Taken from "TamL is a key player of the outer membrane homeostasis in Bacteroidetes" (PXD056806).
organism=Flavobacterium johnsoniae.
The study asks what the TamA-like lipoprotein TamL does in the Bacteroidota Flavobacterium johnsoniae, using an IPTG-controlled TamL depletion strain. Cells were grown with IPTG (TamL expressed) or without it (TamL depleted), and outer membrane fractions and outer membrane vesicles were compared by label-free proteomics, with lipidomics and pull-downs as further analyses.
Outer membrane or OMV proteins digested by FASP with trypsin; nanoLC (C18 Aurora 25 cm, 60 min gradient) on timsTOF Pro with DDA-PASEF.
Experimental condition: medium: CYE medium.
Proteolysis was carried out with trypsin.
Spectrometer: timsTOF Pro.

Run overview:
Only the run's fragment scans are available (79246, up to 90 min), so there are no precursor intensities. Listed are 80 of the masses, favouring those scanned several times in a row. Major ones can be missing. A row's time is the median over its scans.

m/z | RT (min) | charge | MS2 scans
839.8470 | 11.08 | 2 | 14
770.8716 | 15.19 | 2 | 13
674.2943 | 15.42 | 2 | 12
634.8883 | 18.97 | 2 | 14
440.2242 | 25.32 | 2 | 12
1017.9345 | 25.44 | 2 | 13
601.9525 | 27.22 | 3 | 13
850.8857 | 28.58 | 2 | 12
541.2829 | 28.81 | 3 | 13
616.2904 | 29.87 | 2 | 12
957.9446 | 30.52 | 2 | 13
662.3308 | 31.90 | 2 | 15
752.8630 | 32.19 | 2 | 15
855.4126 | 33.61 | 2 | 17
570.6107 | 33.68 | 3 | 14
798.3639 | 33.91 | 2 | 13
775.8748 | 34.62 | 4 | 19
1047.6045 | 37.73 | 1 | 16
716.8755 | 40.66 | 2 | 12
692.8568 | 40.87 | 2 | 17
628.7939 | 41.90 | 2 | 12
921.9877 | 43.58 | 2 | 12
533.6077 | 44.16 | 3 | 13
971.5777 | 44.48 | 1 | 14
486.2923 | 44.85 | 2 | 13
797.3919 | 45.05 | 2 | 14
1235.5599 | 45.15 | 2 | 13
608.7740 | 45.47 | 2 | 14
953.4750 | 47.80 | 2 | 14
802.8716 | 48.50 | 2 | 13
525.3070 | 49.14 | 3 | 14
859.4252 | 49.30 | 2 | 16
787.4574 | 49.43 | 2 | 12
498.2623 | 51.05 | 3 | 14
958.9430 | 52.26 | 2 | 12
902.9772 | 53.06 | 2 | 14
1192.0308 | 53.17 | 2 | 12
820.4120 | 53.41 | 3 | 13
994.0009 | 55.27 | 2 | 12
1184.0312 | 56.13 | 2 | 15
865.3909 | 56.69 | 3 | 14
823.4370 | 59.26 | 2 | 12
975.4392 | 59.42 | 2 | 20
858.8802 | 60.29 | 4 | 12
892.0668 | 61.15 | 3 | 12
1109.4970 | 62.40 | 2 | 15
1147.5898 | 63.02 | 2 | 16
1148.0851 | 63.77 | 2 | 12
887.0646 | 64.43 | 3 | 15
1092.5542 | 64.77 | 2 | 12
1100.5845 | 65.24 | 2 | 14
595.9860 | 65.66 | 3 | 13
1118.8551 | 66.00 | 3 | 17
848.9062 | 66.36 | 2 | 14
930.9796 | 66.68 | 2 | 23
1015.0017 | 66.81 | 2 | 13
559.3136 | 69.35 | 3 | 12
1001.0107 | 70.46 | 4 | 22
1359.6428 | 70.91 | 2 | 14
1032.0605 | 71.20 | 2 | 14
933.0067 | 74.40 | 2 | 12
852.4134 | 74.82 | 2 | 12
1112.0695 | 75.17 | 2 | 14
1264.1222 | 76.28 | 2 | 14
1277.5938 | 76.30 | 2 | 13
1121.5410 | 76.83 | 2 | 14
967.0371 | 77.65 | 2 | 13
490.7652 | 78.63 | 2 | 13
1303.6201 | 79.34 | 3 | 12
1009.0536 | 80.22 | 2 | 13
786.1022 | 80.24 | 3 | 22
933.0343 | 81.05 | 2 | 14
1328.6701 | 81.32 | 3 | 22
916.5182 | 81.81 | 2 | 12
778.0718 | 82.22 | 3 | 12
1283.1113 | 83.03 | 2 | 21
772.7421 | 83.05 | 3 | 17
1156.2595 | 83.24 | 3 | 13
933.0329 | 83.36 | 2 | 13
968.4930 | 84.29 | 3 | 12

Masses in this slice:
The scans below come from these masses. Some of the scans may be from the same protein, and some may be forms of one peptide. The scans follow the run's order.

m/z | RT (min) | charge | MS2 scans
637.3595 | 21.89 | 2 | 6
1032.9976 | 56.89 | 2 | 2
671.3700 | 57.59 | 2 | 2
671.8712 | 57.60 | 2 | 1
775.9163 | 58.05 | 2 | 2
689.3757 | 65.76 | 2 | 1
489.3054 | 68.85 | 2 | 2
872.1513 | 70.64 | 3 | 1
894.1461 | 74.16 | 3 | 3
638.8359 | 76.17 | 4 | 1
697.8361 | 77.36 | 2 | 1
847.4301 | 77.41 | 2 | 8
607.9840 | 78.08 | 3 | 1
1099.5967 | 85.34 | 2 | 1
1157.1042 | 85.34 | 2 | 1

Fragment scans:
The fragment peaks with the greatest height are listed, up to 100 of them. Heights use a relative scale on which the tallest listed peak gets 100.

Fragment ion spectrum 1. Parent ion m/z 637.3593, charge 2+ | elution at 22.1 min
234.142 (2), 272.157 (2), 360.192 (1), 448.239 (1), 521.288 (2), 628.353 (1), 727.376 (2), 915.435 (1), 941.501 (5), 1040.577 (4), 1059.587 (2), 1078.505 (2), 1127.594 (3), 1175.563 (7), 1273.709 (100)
Top candidate: TIGSRPLTDVSK, 0.99
Source protein: SusC-like TonB-dependent receptor (Fjoh_4814, A5FAF5)
Annotated peaks: 234.142 -> y2 +SK, 448.239 -> y4 +DV, 1059.587 -> y10, 272.157 -> b3 +TIG, 941.501 -> b9, 1040.577 -> b10 +V, 1127.594 -> b11 +S, 521.288 -> y10-H2O 2+, 628.353 -> precursor-H2O 2+, 1273.709 -> precursor

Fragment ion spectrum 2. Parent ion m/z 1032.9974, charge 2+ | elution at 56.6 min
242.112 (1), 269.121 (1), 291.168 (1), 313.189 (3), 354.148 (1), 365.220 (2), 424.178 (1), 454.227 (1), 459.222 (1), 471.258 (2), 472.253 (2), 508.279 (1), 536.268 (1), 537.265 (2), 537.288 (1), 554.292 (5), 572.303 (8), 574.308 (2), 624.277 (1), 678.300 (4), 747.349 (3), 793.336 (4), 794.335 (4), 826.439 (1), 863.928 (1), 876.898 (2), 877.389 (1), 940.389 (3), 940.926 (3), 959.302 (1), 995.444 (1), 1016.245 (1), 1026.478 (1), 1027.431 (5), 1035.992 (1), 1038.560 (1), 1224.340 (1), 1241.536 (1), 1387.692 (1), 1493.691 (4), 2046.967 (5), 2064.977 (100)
Top candidate: ALQGTTPGVNVSFN(+0.98)SGNMNR, 0.90
Source protein: SusC-like TonB-dependent receptor (Fjoh_4814, A5FAF5)
Annotated peaks: 678.300 -> y6, 793.336 -> y7 +N(+0.98), 940.389 -> y8 +F, 1027.431 -> y9 +S, 1493.691 -> y14, 747.349 -> y14 2+, 876.898 -> y17 2+ +GTT, 940.926 -> y18 2+ +Q, 313.189 -> b3 +ALQ, 471.258 -> b5 +GT, 572.303 -> b6 +T, 1038.560 -> b11, 1387.692 -> b14 +SFN(+0.98), 454.227 -> b5-NH3, 554.292 -> b6-H2O, 2064.977 -> precursor, 794.335 -> y7 iso1

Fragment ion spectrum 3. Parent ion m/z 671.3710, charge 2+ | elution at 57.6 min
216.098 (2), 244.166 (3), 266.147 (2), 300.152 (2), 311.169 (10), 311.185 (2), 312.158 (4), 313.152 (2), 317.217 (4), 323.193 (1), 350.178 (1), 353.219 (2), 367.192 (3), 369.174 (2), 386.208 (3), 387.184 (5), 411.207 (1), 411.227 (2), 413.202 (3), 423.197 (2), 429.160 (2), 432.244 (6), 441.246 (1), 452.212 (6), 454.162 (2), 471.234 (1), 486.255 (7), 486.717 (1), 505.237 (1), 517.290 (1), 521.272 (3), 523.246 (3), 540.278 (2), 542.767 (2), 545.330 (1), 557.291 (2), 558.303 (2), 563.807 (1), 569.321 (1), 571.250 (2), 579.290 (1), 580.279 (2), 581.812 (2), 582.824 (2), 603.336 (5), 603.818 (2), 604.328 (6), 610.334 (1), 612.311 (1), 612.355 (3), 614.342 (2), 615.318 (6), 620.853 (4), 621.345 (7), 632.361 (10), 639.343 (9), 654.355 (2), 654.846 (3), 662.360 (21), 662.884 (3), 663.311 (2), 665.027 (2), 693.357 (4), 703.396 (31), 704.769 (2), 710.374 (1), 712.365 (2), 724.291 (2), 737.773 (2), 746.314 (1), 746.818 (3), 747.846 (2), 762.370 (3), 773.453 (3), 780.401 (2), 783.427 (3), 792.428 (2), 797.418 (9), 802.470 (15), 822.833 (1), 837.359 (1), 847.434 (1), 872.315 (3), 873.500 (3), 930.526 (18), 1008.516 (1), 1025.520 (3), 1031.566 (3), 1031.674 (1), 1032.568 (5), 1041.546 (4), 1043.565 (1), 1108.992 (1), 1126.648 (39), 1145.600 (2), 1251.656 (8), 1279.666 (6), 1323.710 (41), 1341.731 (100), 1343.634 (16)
Top candidate: TNLT(-18.01)GAVASIDVAK, 0.75; alternatively something unlisted, 0.25
Source protein: SusC-like TonB-dependent receptor (Fjoh_4814, A5FAF5), if the peptide is right
Annotated peaks: 317.217 -> y3 +VAK, 432.244 -> y4 +D, 545.330 -> y5 +I, 632.361 -> y6 +S, 703.396 -> y7 +A, 802.470 -> y8 +V, 873.500 -> y9 +A, 930.526 -> y10 +G, 1126.648 -> y12 +LT(-18.01), 620.853 -> y13 2+ +N, 216.098 -> b2 +TN, 540.278 -> b6, 639.343 -> b7 +V, 710.374 -> b8 +A, 797.418 -> b9 +S, 1025.520 -> b11 +ID, 614.342 -> y6-H2O, 311.169 -> b3-H2O, 312.158 -> b3-NH3, 452.212 -> b5-NH3, 523.246 -> b6-NH3, 621.345 -> b7-H2O, 693.357 -> b8-NH3, 780.401 -> b9-NH3, 1008.516 -> b11-NH3, 662.360 -> precursor-H2O 2+, 1341.731 -> precursor

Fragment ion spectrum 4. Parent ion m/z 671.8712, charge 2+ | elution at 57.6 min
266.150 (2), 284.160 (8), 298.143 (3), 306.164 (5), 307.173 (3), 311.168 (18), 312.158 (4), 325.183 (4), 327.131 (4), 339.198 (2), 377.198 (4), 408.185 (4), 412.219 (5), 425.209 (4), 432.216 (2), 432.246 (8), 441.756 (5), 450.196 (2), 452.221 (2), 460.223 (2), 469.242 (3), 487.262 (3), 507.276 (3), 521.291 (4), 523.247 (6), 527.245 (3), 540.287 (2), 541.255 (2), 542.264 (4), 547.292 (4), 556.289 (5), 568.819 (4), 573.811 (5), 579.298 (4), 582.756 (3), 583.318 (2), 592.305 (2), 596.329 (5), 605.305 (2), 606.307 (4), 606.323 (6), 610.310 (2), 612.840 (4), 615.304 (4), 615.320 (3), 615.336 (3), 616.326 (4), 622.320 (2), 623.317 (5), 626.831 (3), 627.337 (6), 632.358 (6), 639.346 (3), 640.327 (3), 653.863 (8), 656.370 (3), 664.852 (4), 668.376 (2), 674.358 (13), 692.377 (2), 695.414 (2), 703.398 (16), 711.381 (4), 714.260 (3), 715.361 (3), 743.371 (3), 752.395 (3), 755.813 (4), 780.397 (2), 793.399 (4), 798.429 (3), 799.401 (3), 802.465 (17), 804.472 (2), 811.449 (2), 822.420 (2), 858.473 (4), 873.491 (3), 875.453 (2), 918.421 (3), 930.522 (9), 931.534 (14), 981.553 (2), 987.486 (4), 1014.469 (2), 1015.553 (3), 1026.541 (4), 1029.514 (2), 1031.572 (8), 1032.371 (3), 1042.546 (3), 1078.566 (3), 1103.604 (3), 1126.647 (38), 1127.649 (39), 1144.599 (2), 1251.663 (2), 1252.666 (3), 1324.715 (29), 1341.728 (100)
Top candidate: TN(-17.03)LTGAVASIDVAK, 0.40; alternatively something unlisted, 0.60
Source protein: SusC-like TonB-dependent receptor (Fjoh_4814, A5FAF5), if the peptide is right
Annotated peaks: 432.246 -> y4, 632.358 -> y6 +SI, 703.398 -> y7 +A, 802.465 -> y8 +V, 873.491 -> y9 +A, 930.522 -> y10 +G, 1031.572 -> y11 +T, 312.158 -> b3 +TN(-17.03)L, 541.255 -> b6 +TGA, 640.327 -> b7 +V, 615.336 -> y6-NH3, 507.276 -> y11-H2O 2+, 1126.647 -> y12-H2O, 1127.649 -> y12-NH3, 452.221 -> b5-H2O, 523.247 -> b6-H2O, 622.320 -> b7-H2O, 780.397 -> b9-H2O, 284.160 -> a3

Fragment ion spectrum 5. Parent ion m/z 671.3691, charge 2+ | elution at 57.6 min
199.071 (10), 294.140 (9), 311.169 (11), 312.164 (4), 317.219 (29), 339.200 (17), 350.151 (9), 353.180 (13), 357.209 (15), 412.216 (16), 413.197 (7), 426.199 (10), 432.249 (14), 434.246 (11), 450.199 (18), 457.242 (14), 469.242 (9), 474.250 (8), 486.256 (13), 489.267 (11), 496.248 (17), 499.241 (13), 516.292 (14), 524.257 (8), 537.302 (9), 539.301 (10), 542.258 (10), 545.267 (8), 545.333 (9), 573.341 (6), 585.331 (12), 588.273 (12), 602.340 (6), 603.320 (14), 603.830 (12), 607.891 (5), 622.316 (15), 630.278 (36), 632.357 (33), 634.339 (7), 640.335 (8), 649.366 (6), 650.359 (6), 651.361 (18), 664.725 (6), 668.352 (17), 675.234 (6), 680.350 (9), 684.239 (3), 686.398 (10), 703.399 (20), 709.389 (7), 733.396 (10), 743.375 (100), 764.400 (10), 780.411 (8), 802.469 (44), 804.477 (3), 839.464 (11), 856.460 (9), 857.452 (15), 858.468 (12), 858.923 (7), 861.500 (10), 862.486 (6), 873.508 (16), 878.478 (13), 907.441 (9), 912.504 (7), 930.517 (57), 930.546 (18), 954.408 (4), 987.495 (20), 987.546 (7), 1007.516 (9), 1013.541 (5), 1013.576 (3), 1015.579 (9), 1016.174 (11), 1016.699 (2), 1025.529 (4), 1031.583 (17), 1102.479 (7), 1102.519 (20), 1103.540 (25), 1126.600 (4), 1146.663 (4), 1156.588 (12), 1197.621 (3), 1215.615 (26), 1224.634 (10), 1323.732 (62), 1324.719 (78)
Top candidate: T(-18.01)NLTGAVASIDVAK, 0.80; alternatively something unlisted, 0.20
Source protein: SusC-like TonB-dependent receptor (Fjoh_4814, A5FAF5), if the peptide is right
Annotated peaks: 317.219 -> y3 +VAK, 432.249 -> y4 +D, 545.333 -> y5 +I, 632.357 -> y6 +S, 703.399 -> y7 +A, 802.469 -> y8 +V, 873.508 -> y9 +A, 930.517 -> y10 +G, 1031.583 -> y11 +T, 516.292 -> y11 2+, 311.169 -> b3 +T(-18.01)NL, 412.216 -> b4 +T, 469.242 -> b5 +G, 1025.529 -> b11, 912.504 -> y10-H2O, 1013.576 -> y11-H2O, 294.140 -> b3-NH3, 622.316 -> b7-NH3, 1007.516 -> b11-H2O

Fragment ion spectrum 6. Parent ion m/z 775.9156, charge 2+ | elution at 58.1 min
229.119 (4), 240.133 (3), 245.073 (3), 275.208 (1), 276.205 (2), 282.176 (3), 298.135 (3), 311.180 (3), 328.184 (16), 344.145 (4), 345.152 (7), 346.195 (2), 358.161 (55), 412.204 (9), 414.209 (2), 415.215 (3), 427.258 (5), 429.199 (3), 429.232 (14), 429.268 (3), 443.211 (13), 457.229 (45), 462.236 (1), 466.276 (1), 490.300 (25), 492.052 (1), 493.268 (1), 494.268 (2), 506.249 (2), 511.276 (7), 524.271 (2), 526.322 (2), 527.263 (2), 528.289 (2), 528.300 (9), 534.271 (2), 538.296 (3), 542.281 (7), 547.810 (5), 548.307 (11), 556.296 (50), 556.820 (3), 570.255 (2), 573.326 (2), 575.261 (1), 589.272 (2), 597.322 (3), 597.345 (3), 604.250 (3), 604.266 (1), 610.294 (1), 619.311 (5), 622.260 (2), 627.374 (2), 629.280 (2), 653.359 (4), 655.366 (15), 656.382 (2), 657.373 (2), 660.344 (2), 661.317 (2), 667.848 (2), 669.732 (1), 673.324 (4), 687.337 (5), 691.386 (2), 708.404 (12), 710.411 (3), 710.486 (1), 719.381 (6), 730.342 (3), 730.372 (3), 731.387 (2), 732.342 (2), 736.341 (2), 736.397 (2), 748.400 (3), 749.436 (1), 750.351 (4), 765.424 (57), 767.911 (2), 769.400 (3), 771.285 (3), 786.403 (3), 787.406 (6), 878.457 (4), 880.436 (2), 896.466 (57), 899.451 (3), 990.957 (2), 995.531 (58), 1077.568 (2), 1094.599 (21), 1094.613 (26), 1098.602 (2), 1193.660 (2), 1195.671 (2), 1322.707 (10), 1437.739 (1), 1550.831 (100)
Top candidate: LDEVVVMGFASQKK, 0.99
Source protein: SusC-like TonB-dependent receptor (Fjoh_4814, A5FAF5)
Annotated peaks: 275.208 -> y2 +KK, 490.300 -> y4 +SQ, 708.404 -> y6 +FA, 765.424 -> y7 +G, 896.466 -> y8 +M, 995.531 -> y9 +V, 1094.599 -> y10 +V, 547.810 -> y10 2+, 1193.660 -> y11 +V, 597.345 -> y11 2+, 1322.707 -> y12 +E, 1437.739 -> y13 +D, 719.381 -> y13 2+, 229.119 -> b2 +LD, 358.161 -> b3 +E, 457.229 -> b4 +V, 556.296 -> b5 +V, 655.366 -> b6 +V, 786.403 -> b7 +M, 691.386 -> y6-NH3, 748.400 -> y7-NH3, 878.457 -> y8-H2O, 1077.568 -> y10-NH3, 538.296 -> b5-H2O, 429.232 -> a4, 528.300 -> a5, 627.374 -> a6, 1550.831 -> precursor, 328.184 -> EVV internal, 344.145 -> DEV internal, 427.258 -> EVVV internal, 443.211 -> DEVV internal

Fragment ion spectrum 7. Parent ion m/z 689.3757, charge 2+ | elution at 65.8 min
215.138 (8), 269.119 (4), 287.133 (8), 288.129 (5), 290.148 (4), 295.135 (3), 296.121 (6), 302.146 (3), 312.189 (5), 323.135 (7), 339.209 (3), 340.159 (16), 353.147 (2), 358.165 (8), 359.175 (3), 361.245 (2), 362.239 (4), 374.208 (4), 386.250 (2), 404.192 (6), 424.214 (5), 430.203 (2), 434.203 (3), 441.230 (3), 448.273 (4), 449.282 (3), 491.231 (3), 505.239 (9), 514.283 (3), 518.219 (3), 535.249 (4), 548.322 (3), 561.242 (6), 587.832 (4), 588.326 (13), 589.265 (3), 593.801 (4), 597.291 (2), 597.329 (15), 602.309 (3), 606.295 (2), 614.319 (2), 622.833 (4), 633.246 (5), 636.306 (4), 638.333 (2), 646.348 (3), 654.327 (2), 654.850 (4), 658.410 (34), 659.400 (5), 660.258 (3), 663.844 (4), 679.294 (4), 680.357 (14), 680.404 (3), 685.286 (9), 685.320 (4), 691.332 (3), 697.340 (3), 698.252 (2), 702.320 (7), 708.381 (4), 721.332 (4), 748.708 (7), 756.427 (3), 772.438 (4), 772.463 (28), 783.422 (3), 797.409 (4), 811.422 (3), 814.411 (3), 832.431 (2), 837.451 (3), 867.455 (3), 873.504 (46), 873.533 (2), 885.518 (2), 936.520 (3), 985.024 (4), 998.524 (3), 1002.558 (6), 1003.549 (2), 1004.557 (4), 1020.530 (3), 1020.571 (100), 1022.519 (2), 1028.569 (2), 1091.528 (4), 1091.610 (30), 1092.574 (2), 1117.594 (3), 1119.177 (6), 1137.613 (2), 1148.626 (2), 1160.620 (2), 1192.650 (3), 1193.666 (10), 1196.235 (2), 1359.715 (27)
Top candidate: ANTAFTNPISTLK, 0.99
Source protein: SusC-like TonB-dependent receptor (Fjoh_4814, A5FAF5)
Annotated peaks: 361.245 -> y3 +TLK, 448.273 -> y4 +S, 658.410 -> y6 +PI, 772.463 -> y7 +N, 873.504 -> y8 +T, 1020.571 -> y9 +F, 1091.610 -> y10 +A, 1192.650 -> y11 +T, 287.133 -> b3 +ANT, 505.239 -> b5 +AF, 606.295 -> b6 +T, 1002.558 -> y9-H2O, 1003.549 -> y9-NH3, 587.832 -> y11-H2O 2+, 588.326 -> y11-NH3 2+, 340.159 -> b4-H2O, 589.265 -> b6-NH3, 702.320 -> b7-H2O, 680.357 -> precursor-H2O 2+, 215.138 -> TL internal, 434.203 -> NTAF internal

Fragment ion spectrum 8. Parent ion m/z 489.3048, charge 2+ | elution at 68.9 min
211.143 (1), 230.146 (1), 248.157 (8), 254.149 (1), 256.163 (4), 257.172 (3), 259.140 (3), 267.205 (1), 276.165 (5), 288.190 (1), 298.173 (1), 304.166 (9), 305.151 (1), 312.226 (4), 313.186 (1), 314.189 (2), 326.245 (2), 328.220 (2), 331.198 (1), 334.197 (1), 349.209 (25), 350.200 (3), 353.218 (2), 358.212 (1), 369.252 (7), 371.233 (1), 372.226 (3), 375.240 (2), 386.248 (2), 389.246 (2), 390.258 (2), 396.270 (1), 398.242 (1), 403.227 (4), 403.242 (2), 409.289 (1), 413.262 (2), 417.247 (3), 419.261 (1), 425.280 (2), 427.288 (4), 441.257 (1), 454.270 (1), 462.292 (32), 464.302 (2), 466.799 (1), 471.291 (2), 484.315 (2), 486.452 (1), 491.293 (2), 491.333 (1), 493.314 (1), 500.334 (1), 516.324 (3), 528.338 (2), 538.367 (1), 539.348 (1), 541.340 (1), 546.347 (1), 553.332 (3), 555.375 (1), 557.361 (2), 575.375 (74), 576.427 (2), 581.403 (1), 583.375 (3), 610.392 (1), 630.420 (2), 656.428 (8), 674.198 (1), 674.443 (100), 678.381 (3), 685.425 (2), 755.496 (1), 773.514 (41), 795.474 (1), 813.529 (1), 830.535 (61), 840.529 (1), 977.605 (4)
Top candidate: FGVVLITTK, 0.99
Source protein: SusC-like TonB-dependent receptor (Fjoh_4814, A5FAF5)
Annotated peaks: 248.157 -> y2 +TK, 349.209 -> y3 +T, 462.292 -> y4 +I, 575.375 -> y5 +L, 288.190 -> y5 2+, 674.443 -> y6 +V, 773.514 -> y7 +V, 830.535 -> y8 +G, 304.166 -> b3 +FGV, 516.324 -> b5 +VL, 230.146 -> y2-H2O, 331.198 -> y3-H2O, 557.361 -> y5-H2O, 656.428 -> y6-H2O, 755.496 -> y7-H2O, 977.605 -> precursor, 312.226 -> VVL internal, 326.245 -> VLI internal, 328.220 -> LIT internal, 369.252 -> GVVL internal, 427.288 -> VLIT internal

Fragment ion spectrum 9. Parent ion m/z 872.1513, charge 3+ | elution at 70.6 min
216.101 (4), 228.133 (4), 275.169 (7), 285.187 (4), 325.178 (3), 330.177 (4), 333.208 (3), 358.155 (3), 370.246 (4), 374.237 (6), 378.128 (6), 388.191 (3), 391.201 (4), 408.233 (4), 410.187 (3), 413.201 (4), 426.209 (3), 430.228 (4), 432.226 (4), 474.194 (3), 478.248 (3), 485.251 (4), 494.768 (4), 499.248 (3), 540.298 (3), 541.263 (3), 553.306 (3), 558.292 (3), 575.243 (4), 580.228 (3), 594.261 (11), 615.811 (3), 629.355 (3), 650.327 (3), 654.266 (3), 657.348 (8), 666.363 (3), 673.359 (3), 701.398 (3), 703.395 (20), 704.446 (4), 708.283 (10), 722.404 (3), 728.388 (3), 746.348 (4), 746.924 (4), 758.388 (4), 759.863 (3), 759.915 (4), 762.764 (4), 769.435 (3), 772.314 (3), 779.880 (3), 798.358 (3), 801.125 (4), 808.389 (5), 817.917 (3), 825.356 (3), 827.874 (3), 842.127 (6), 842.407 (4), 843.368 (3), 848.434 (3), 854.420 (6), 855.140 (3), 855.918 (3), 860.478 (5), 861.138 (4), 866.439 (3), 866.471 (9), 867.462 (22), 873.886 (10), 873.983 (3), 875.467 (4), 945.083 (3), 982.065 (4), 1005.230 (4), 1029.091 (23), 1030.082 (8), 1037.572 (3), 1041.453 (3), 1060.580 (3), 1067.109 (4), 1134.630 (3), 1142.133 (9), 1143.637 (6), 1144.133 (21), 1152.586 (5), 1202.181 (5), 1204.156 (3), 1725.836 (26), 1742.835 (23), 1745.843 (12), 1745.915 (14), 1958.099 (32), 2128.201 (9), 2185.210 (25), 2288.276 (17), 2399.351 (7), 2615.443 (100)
Top candidate: TNLTGAVASIDVAKTIGSRPLTDVSK, 0.90
Source protein: SusC-like TonB-dependent receptor (Fjoh_4814, A5FAF5)
Annotated peaks: 333.208 -> y3 +VSK, 701.398 -> y13 2+, 1958.099 -> y19, 1029.091 -> y20 2+ +V, 2128.201 -> y21 +A, 2185.210 -> y22 +G, 1143.637 -> y23 2+ +T, 762.764 -> y23 3+, 2399.351 -> y24 +L, 216.101 -> b2 +TN, 430.228 -> b4 +LT, 558.292 -> b6 +GA, 657.348 -> b7 +V, 728.388 -> b8 +A, 1134.630 -> y23-H2O 2+, 413.201 -> b4-NH3, 541.263 -> b6-NH3, 769.435 -> b16-H2O 2+, 866.471 -> precursor-NH3 3+, 228.133 -> GAV internal
Probably mixed in: GATTDFDGLYSIEVQK (2+), giving 374.237 -> y3, 703.395 -> y6, 708.283 -> b7, 1041.453 -> b10

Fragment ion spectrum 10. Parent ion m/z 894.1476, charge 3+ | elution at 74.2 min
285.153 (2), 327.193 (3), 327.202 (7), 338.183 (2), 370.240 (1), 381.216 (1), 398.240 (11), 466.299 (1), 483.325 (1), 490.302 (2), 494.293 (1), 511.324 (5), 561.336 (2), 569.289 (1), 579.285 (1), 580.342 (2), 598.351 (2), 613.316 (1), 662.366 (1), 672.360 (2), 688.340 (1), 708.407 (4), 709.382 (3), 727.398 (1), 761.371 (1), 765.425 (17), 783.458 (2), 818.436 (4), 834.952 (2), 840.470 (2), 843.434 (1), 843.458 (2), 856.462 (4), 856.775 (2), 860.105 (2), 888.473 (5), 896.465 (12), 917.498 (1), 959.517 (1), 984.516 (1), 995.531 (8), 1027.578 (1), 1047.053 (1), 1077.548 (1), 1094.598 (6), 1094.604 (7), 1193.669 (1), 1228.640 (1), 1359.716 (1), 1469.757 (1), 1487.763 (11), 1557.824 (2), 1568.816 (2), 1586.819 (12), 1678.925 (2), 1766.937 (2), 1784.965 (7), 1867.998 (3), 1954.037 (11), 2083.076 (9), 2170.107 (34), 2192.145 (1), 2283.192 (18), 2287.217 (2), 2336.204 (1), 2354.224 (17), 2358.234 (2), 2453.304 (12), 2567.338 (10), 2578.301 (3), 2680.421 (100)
Compared with scan 6, this peptide measures about 1129.60 Da heavier. The peaks in common include that scan's y4, y6, y7, y8, y9, y10 and y11. Moved by the same mass: scan 6's b3 to 1487.763 (b14 here), b4 to 1586.819 (b15 here), b6 to 1784.965 (b17 here), y13 to 2567.338 (y24 here).
Top candidate: INVALSESTSKLDEVVVMGFASQKK, 0.99
Source protein: SusC-like TonB-dependent receptor (Fjoh_4814, A5FAF5)
Annotated peaks: 490.302 -> y4, 561.336 -> y5 +A, 708.407 -> y6 +F, 765.425 -> y7 +G, 896.465 -> y8 +M, 995.531 -> y9 +V, 1094.604 -> y10 +V, 1193.669 -> y11 +V, 1678.925 -> y15, 1954.037 -> y18 +STS, 2083.076 -> y19 +E, 2170.107 -> y20 +S, 2283.192 -> y21 +L, 2354.224 -> y22 +A, 2453.304 -> y23 +V, 818.436 -> y23 3+, 2567.338 -> y24 +N, 327.202 -> b3 +INV, 398.240 -> b4 +A, 511.324 -> b5 +L, 598.351 -> b6 +S, 727.398 -> b7 +E, 1487.763 -> b14, 1586.819 -> b15 +V, 843.458 -> b16 2+ +V, 1784.965 -> b17 +V, 2336.204 -> y22-H2O, 381.216 -> b4-NH3, 494.293 -> b5-NH3, 580.342 -> b6-H2O, 709.382 -> b7-H2O, 1469.757 -> b14-H2O, 1568.816 -> b15-H2O, 1766.937 -> b17-H2O, 888.473 -> precursor-NH3 3+, 2680.421 -> precursor

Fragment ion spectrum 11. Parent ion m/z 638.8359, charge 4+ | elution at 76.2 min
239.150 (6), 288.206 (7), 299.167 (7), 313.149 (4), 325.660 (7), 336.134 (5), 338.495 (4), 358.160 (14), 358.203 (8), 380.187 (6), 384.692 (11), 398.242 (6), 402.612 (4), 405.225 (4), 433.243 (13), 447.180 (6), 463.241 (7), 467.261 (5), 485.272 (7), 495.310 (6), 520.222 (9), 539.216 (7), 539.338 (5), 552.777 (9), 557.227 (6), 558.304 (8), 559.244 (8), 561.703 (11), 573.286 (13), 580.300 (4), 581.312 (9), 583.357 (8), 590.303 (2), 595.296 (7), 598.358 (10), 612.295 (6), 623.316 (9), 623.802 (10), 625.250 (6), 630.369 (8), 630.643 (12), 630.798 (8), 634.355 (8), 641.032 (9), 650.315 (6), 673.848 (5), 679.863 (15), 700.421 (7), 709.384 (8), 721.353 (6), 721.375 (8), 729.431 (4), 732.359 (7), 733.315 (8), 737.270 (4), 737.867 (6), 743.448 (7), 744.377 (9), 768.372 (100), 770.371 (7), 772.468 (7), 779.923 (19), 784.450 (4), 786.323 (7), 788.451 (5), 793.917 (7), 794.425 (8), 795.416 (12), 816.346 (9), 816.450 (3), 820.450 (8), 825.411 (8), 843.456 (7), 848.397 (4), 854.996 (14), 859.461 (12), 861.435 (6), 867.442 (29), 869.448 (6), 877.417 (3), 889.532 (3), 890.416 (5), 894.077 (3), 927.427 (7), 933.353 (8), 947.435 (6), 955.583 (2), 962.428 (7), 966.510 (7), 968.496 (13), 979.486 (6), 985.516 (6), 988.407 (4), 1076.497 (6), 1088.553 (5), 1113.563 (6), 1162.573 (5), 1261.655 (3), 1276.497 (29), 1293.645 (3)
Compared with scan 10, the neutral mass is about 128.11 Da lighter. The peaks in common include that scan's b4, b6 and b16 2+. Moved by the same mass: that scan's y6 to 580.300 (y5 here), y8 to 768.372 (y7 here), y9 to 867.442 (y8 here), y10 to 966.510 (y9 here).
Top candidate: INVALSESTSKLDEVVVMGFASQK, 0.90
Source protein: SusC-like TonB-dependent receptor (Fjoh_4814, A5FAF5)
Annotated peaks: 433.243 -> y4, 580.300 -> y5 +F, 768.372 -> y7 +MG, 384.692 -> y7 2+, 867.442 -> y8 +V, 966.510 -> y9 +V, 1113.563 -> y21 2+, 398.242 -> b4, 598.358 -> b6 +LS, 679.863 -> b13 2+, 744.377 -> b14 2+ +E, 793.917 -> b15 2+ +V, 843.456 -> b16 2+ +V, 861.435 -> y16-NH3 2+, 709.384 -> b7-H2O, 358.160 -> LDE internal, 794.425 -> b15 2+ iso1

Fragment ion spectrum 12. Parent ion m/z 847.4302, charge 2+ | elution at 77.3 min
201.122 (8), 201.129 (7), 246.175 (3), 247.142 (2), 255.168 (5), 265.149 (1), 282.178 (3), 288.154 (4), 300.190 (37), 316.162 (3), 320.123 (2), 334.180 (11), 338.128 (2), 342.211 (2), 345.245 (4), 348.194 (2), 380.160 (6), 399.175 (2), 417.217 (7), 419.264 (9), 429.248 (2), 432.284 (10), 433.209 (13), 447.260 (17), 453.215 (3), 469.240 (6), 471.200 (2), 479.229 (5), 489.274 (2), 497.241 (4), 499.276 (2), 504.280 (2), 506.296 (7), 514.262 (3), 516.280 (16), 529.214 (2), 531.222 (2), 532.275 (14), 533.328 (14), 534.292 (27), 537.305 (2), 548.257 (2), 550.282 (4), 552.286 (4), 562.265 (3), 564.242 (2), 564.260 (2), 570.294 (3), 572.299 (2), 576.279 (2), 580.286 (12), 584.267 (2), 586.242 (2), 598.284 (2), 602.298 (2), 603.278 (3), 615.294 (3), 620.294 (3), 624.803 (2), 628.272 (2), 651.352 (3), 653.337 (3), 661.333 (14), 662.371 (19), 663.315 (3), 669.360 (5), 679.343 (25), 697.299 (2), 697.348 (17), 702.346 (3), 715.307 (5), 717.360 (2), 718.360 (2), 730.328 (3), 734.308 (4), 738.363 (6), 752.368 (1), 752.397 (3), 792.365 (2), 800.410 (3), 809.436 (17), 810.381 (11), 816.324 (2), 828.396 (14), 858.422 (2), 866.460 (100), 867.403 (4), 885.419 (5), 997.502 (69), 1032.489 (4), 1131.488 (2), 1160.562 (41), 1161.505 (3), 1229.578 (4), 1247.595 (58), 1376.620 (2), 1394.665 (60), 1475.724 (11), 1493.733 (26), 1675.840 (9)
Top candidate: SLVFSYMGFETSVVK, 0.99
Source protein: SusC-like TonB-dependent receptor (Fjoh_4814, A5FAF5)
Annotated peaks: 432.284 -> y4, 533.328 -> y5 +T, 662.371 -> y6 +E, 809.436 -> y7 +F, 866.460 -> y8 +G, 997.502 -> y9 +M, 1160.562 -> y10 +Y, 1247.595 -> y11 +S, 1394.665 -> y12 +F, 1493.733 -> y13 +V, 201.122 -> b2 +SL, 300.190 -> b3 +V, 447.260 -> b4 +F, 534.292 -> b5 +S, 697.348 -> b6 +Y, 828.396 -> b7 +M, 885.419 -> b8 +G, 1032.489 -> b9 +F, 1229.578 -> y11-H2O, 615.294 -> y11-H2O 2+, 1475.724 -> y13-H2O, 738.363 -> y13-H2O 2+, 282.178 -> b3-H2O, 429.248 -> b4-H2O, 516.280 -> b5-H2O, 679.343 -> b6-H2O, 810.381 -> b7-H2O, 867.403 -> b8-H2O, 419.264 -> a4, 506.296 -> a5, 669.360 -> a6, 247.142 -> VF internal, 288.154 -> TSV internal, 497.241 -> VFSY internal, 529.214 -> FSYM internal

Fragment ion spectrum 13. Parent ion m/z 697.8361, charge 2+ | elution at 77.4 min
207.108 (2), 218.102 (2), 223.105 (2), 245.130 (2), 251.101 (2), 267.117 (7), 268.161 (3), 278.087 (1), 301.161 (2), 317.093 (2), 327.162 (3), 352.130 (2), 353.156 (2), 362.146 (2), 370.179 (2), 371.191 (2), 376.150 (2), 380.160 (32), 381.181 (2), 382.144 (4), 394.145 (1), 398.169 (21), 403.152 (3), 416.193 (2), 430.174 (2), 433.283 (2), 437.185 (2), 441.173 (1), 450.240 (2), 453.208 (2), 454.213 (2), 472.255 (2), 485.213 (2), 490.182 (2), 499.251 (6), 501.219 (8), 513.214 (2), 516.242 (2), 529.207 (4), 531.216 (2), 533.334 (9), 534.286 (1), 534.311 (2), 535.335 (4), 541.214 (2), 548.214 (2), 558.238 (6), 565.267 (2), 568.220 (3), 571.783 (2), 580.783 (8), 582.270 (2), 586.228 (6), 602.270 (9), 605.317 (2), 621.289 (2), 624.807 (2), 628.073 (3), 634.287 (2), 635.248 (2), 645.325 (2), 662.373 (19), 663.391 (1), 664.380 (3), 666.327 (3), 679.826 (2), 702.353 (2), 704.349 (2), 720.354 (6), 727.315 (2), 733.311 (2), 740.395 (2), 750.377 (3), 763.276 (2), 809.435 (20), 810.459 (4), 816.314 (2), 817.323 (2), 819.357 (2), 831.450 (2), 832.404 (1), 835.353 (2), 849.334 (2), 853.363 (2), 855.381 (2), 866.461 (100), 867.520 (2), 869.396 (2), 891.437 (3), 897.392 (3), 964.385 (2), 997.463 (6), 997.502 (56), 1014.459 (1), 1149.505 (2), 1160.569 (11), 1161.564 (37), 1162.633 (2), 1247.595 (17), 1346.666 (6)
Against scan 12, this peptide measures about 299.19 Da lighter. Shared peaks include that scan's y5, y6, y7, y8, y9, y10 and y11. Moved by the same mass: that scan's b6 to 398.169 (b3 here), b7 to 529.207 (b4 here), b8 to 586.228 (b5 here), b9 to 733.311 (b6 here).
Top candidate: FSYMGFETSVVK, 0.99
Source protein: SusC-like TonB-dependent receptor (Fjoh_4814, A5FAF5)
Annotated peaks: 533.334 -> y5, 662.373 -> y6 +E, 809.435 -> y7 +F, 866.461 -> y8 +G, 997.502 -> y9 +M, 499.251 -> y9 2+, 1160.569 -> y10 +Y, 580.783 -> y10 2+, 1247.595 -> y11 +S, 398.169 -> b3 +FSY, 529.207 -> b4 +M, 586.228 -> b5 +G, 733.311 -> b6 +F, 1149.505 -> b10, 571.783 -> y10-H2O 2+, 380.160 -> b3-H2O, 568.220 -> b5-H2O, 370.179 -> a3, 501.219 -> a4, 558.238 -> a5, 251.101 -> SY internal, 352.130 -> YMG internal, 382.144 -> SYM internal

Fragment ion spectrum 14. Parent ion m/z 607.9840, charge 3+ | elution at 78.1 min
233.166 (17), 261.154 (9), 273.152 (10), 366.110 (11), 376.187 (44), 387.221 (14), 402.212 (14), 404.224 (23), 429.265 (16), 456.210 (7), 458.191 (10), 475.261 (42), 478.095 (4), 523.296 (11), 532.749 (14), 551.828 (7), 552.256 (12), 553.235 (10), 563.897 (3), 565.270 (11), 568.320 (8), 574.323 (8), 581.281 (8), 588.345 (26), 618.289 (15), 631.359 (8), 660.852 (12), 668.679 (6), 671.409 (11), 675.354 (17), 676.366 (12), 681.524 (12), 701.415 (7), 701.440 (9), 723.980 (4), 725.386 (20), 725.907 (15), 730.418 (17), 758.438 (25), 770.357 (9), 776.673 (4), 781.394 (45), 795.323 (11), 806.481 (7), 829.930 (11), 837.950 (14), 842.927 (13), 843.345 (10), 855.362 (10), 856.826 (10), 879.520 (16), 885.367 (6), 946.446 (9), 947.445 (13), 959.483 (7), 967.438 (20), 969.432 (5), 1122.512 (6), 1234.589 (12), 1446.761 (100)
Top candidate: FLDPTEEIPGLIAAGTR and a sodium ion in place of a proton (+21.982 Da), position not fixed by the fragments, 0.90
Source protein: SusC-like TonB-dependent receptor (Fjoh_4814, A5FAF5)
Annotated peaks: 404.224 -> y4, 475.261 -> y5 +A, 588.345 -> y6 +I, 675.354 -> y13 2+, 1446.761 -> y14 +P, 781.394 -> y15 2+ +D, 376.187 -> b3 +FLD, 967.438 -> b8, 1234.589 -> b11 +PGL, 233.166 -> a2

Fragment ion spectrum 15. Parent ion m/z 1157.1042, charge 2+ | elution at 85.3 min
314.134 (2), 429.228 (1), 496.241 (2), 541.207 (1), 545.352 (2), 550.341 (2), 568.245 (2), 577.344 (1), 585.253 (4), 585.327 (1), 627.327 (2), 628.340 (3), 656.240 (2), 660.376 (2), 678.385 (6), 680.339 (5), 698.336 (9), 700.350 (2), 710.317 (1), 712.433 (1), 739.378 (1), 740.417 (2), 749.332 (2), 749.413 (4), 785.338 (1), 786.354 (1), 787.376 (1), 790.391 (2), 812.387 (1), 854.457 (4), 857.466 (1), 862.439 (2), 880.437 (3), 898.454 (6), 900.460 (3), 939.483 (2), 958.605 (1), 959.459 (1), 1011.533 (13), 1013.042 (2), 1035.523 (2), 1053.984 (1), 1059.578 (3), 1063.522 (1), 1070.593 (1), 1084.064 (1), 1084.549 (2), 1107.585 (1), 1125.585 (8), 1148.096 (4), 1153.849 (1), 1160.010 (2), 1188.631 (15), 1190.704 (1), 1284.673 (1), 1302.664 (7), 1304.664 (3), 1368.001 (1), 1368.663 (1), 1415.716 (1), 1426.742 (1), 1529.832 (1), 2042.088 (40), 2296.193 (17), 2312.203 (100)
Top candidate: DGVPTDLSLINPNDIATMSVLK, 0.90
Source protein: SusC-like TonB-dependent receptor (Fjoh_4814, A5FAF5)
Annotated peaks: 577.344 -> y5, 678.385 -> y6 +T, 749.413 -> y7 +A, 1188.631 -> y11, 1302.664 -> y12 +N, 2042.088 -> y19, 585.253 -> b6, 698.336 -> b7 +L, 898.454 -> b9 +SL, 1011.533 -> b10 +I, 1125.585 -> b11 +N, 660.376 -> y6-H2O, 1284.673 -> y12-H2O, 1013.042 -> y19-NH3 2+, 880.437 -> b9-H2O, 1107.585 -> b11-H2O, 1148.096 -> precursor-H2O 2+, 314.134 -> PTD internal

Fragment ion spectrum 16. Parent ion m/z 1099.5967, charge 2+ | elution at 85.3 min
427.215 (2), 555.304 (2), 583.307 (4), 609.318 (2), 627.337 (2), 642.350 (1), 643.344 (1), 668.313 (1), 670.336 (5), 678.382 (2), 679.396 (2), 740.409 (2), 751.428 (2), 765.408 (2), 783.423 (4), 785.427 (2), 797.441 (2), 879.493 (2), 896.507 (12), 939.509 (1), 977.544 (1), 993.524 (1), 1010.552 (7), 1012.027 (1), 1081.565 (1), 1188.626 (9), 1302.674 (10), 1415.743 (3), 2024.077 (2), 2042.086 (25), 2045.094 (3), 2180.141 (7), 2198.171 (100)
Compared with scan 15, this peptide measures about 115.01 Da lighter. Shared peaks include scan 15's y6, y11, y12 and y19. Shifted by that mass: that scan's b7 to 583.307 (b6 here), b9 to 783.423 (b8 here), b10 to 896.507 (b9 here), b11 to 1010.552 (b10 here).
Top candidate: GVPTDLSLINPNDIATMSVLK, 0.90
Source protein: SusC-like TonB-dependent receptor (Fjoh_4814, A5FAF5)
Annotated peaks: 678.382 -> y6, 977.544 -> y9 +DIA, 1188.626 -> y11 +PN, 1302.674 -> y12 +N, 1415.743 -> y13 +I, 2042.086 -> y19, 583.307 -> b6, 670.336 -> b7 +S, 783.423 -> b8 +L, 896.507 -> b9 +I, 1010.552 -> b10 +N, 2024.077 -> y19-H2O, 765.408 -> b8-H2O, 993.524 -> b10-NH3, 2198.171 -> precursor, 427.215 -> PTDL internal, 627.337 -> PTDLSL internal

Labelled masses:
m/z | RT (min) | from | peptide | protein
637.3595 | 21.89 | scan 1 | TIGSRPLTDVSK | SusC-like TonB-dependent receptor (A5FAF5)
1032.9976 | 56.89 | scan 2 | ALQGTTPGVNVSFN(+0.98)SGNMNR | SusC-like TonB-dependent receptor (A5FAF5)
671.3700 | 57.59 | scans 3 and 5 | T(-18.01)NLTGAVASIDVAK (uncertain) | SusC-like TonB-dependent receptor (A5FAF5), if the peptide is right
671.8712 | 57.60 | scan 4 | TN(-17.03)LTGAVASIDVAK (only a guess) | SusC-like TonB-dependent receptor (A5FAF5), if the peptide is right
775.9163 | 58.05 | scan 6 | LDEVVVMGFASQKK | SusC-like TonB-dependent receptor (A5FAF5)
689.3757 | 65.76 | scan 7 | ANTAFTNPISTLK | SusC-like TonB-dependent receptor (A5FAF5)
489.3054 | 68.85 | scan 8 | FGVVLITTK | SusC-like TonB-dependent receptor (A5FAF5)
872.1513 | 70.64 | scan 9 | TNLTGAVASIDVAKTIGSRPLTDVSK | SusC-like TonB-dependent receptor (A5FAF5)
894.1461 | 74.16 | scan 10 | INVALSESTSKLDEVVVMGFASQKK | SusC-like TonB-dependent receptor (A5FAF5)
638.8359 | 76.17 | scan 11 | INVALSESTSKLDEVVVMGFASQK | SusC-like TonB-dependent receptor (A5FAF5)
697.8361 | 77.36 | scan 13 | FSYMGFETSVVK | SusC-like TonB-dependent receptor (A5FAF5)
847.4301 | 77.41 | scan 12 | SLVFSYMGFETSVVK | SusC-like TonB-dependent receptor (A5FAF5)
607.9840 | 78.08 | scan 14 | FLDPTEEIPGLIAAGTR plus a sodium ion in place of a proton (+21.982 Da), site not determined | SusC-like TonB-dependent receptor (A5FAF5)
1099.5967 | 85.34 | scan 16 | GVPTDLSLINPNDIATMSVLK | SusC-like TonB-dependent receptor (A5FAF5)
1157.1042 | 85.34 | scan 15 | DGVPTDLSLINPNDIATMSVLK | SusC-like TonB-dependent receptor (A5FAF5)

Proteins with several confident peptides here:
- Scans 1, 2, 6, 7, 8, 9, 10, 11, 12, 13, 14, 15 and 16: 13 peptides of SusC-like TonB-dependent receptor (Fjoh_4814, A5FAF5). These scans cover residues 68-82, 89-159, 182-203, 217-225 and 240-269 of its 1095 residues. Scans 3, 4 and 5 may belong here too.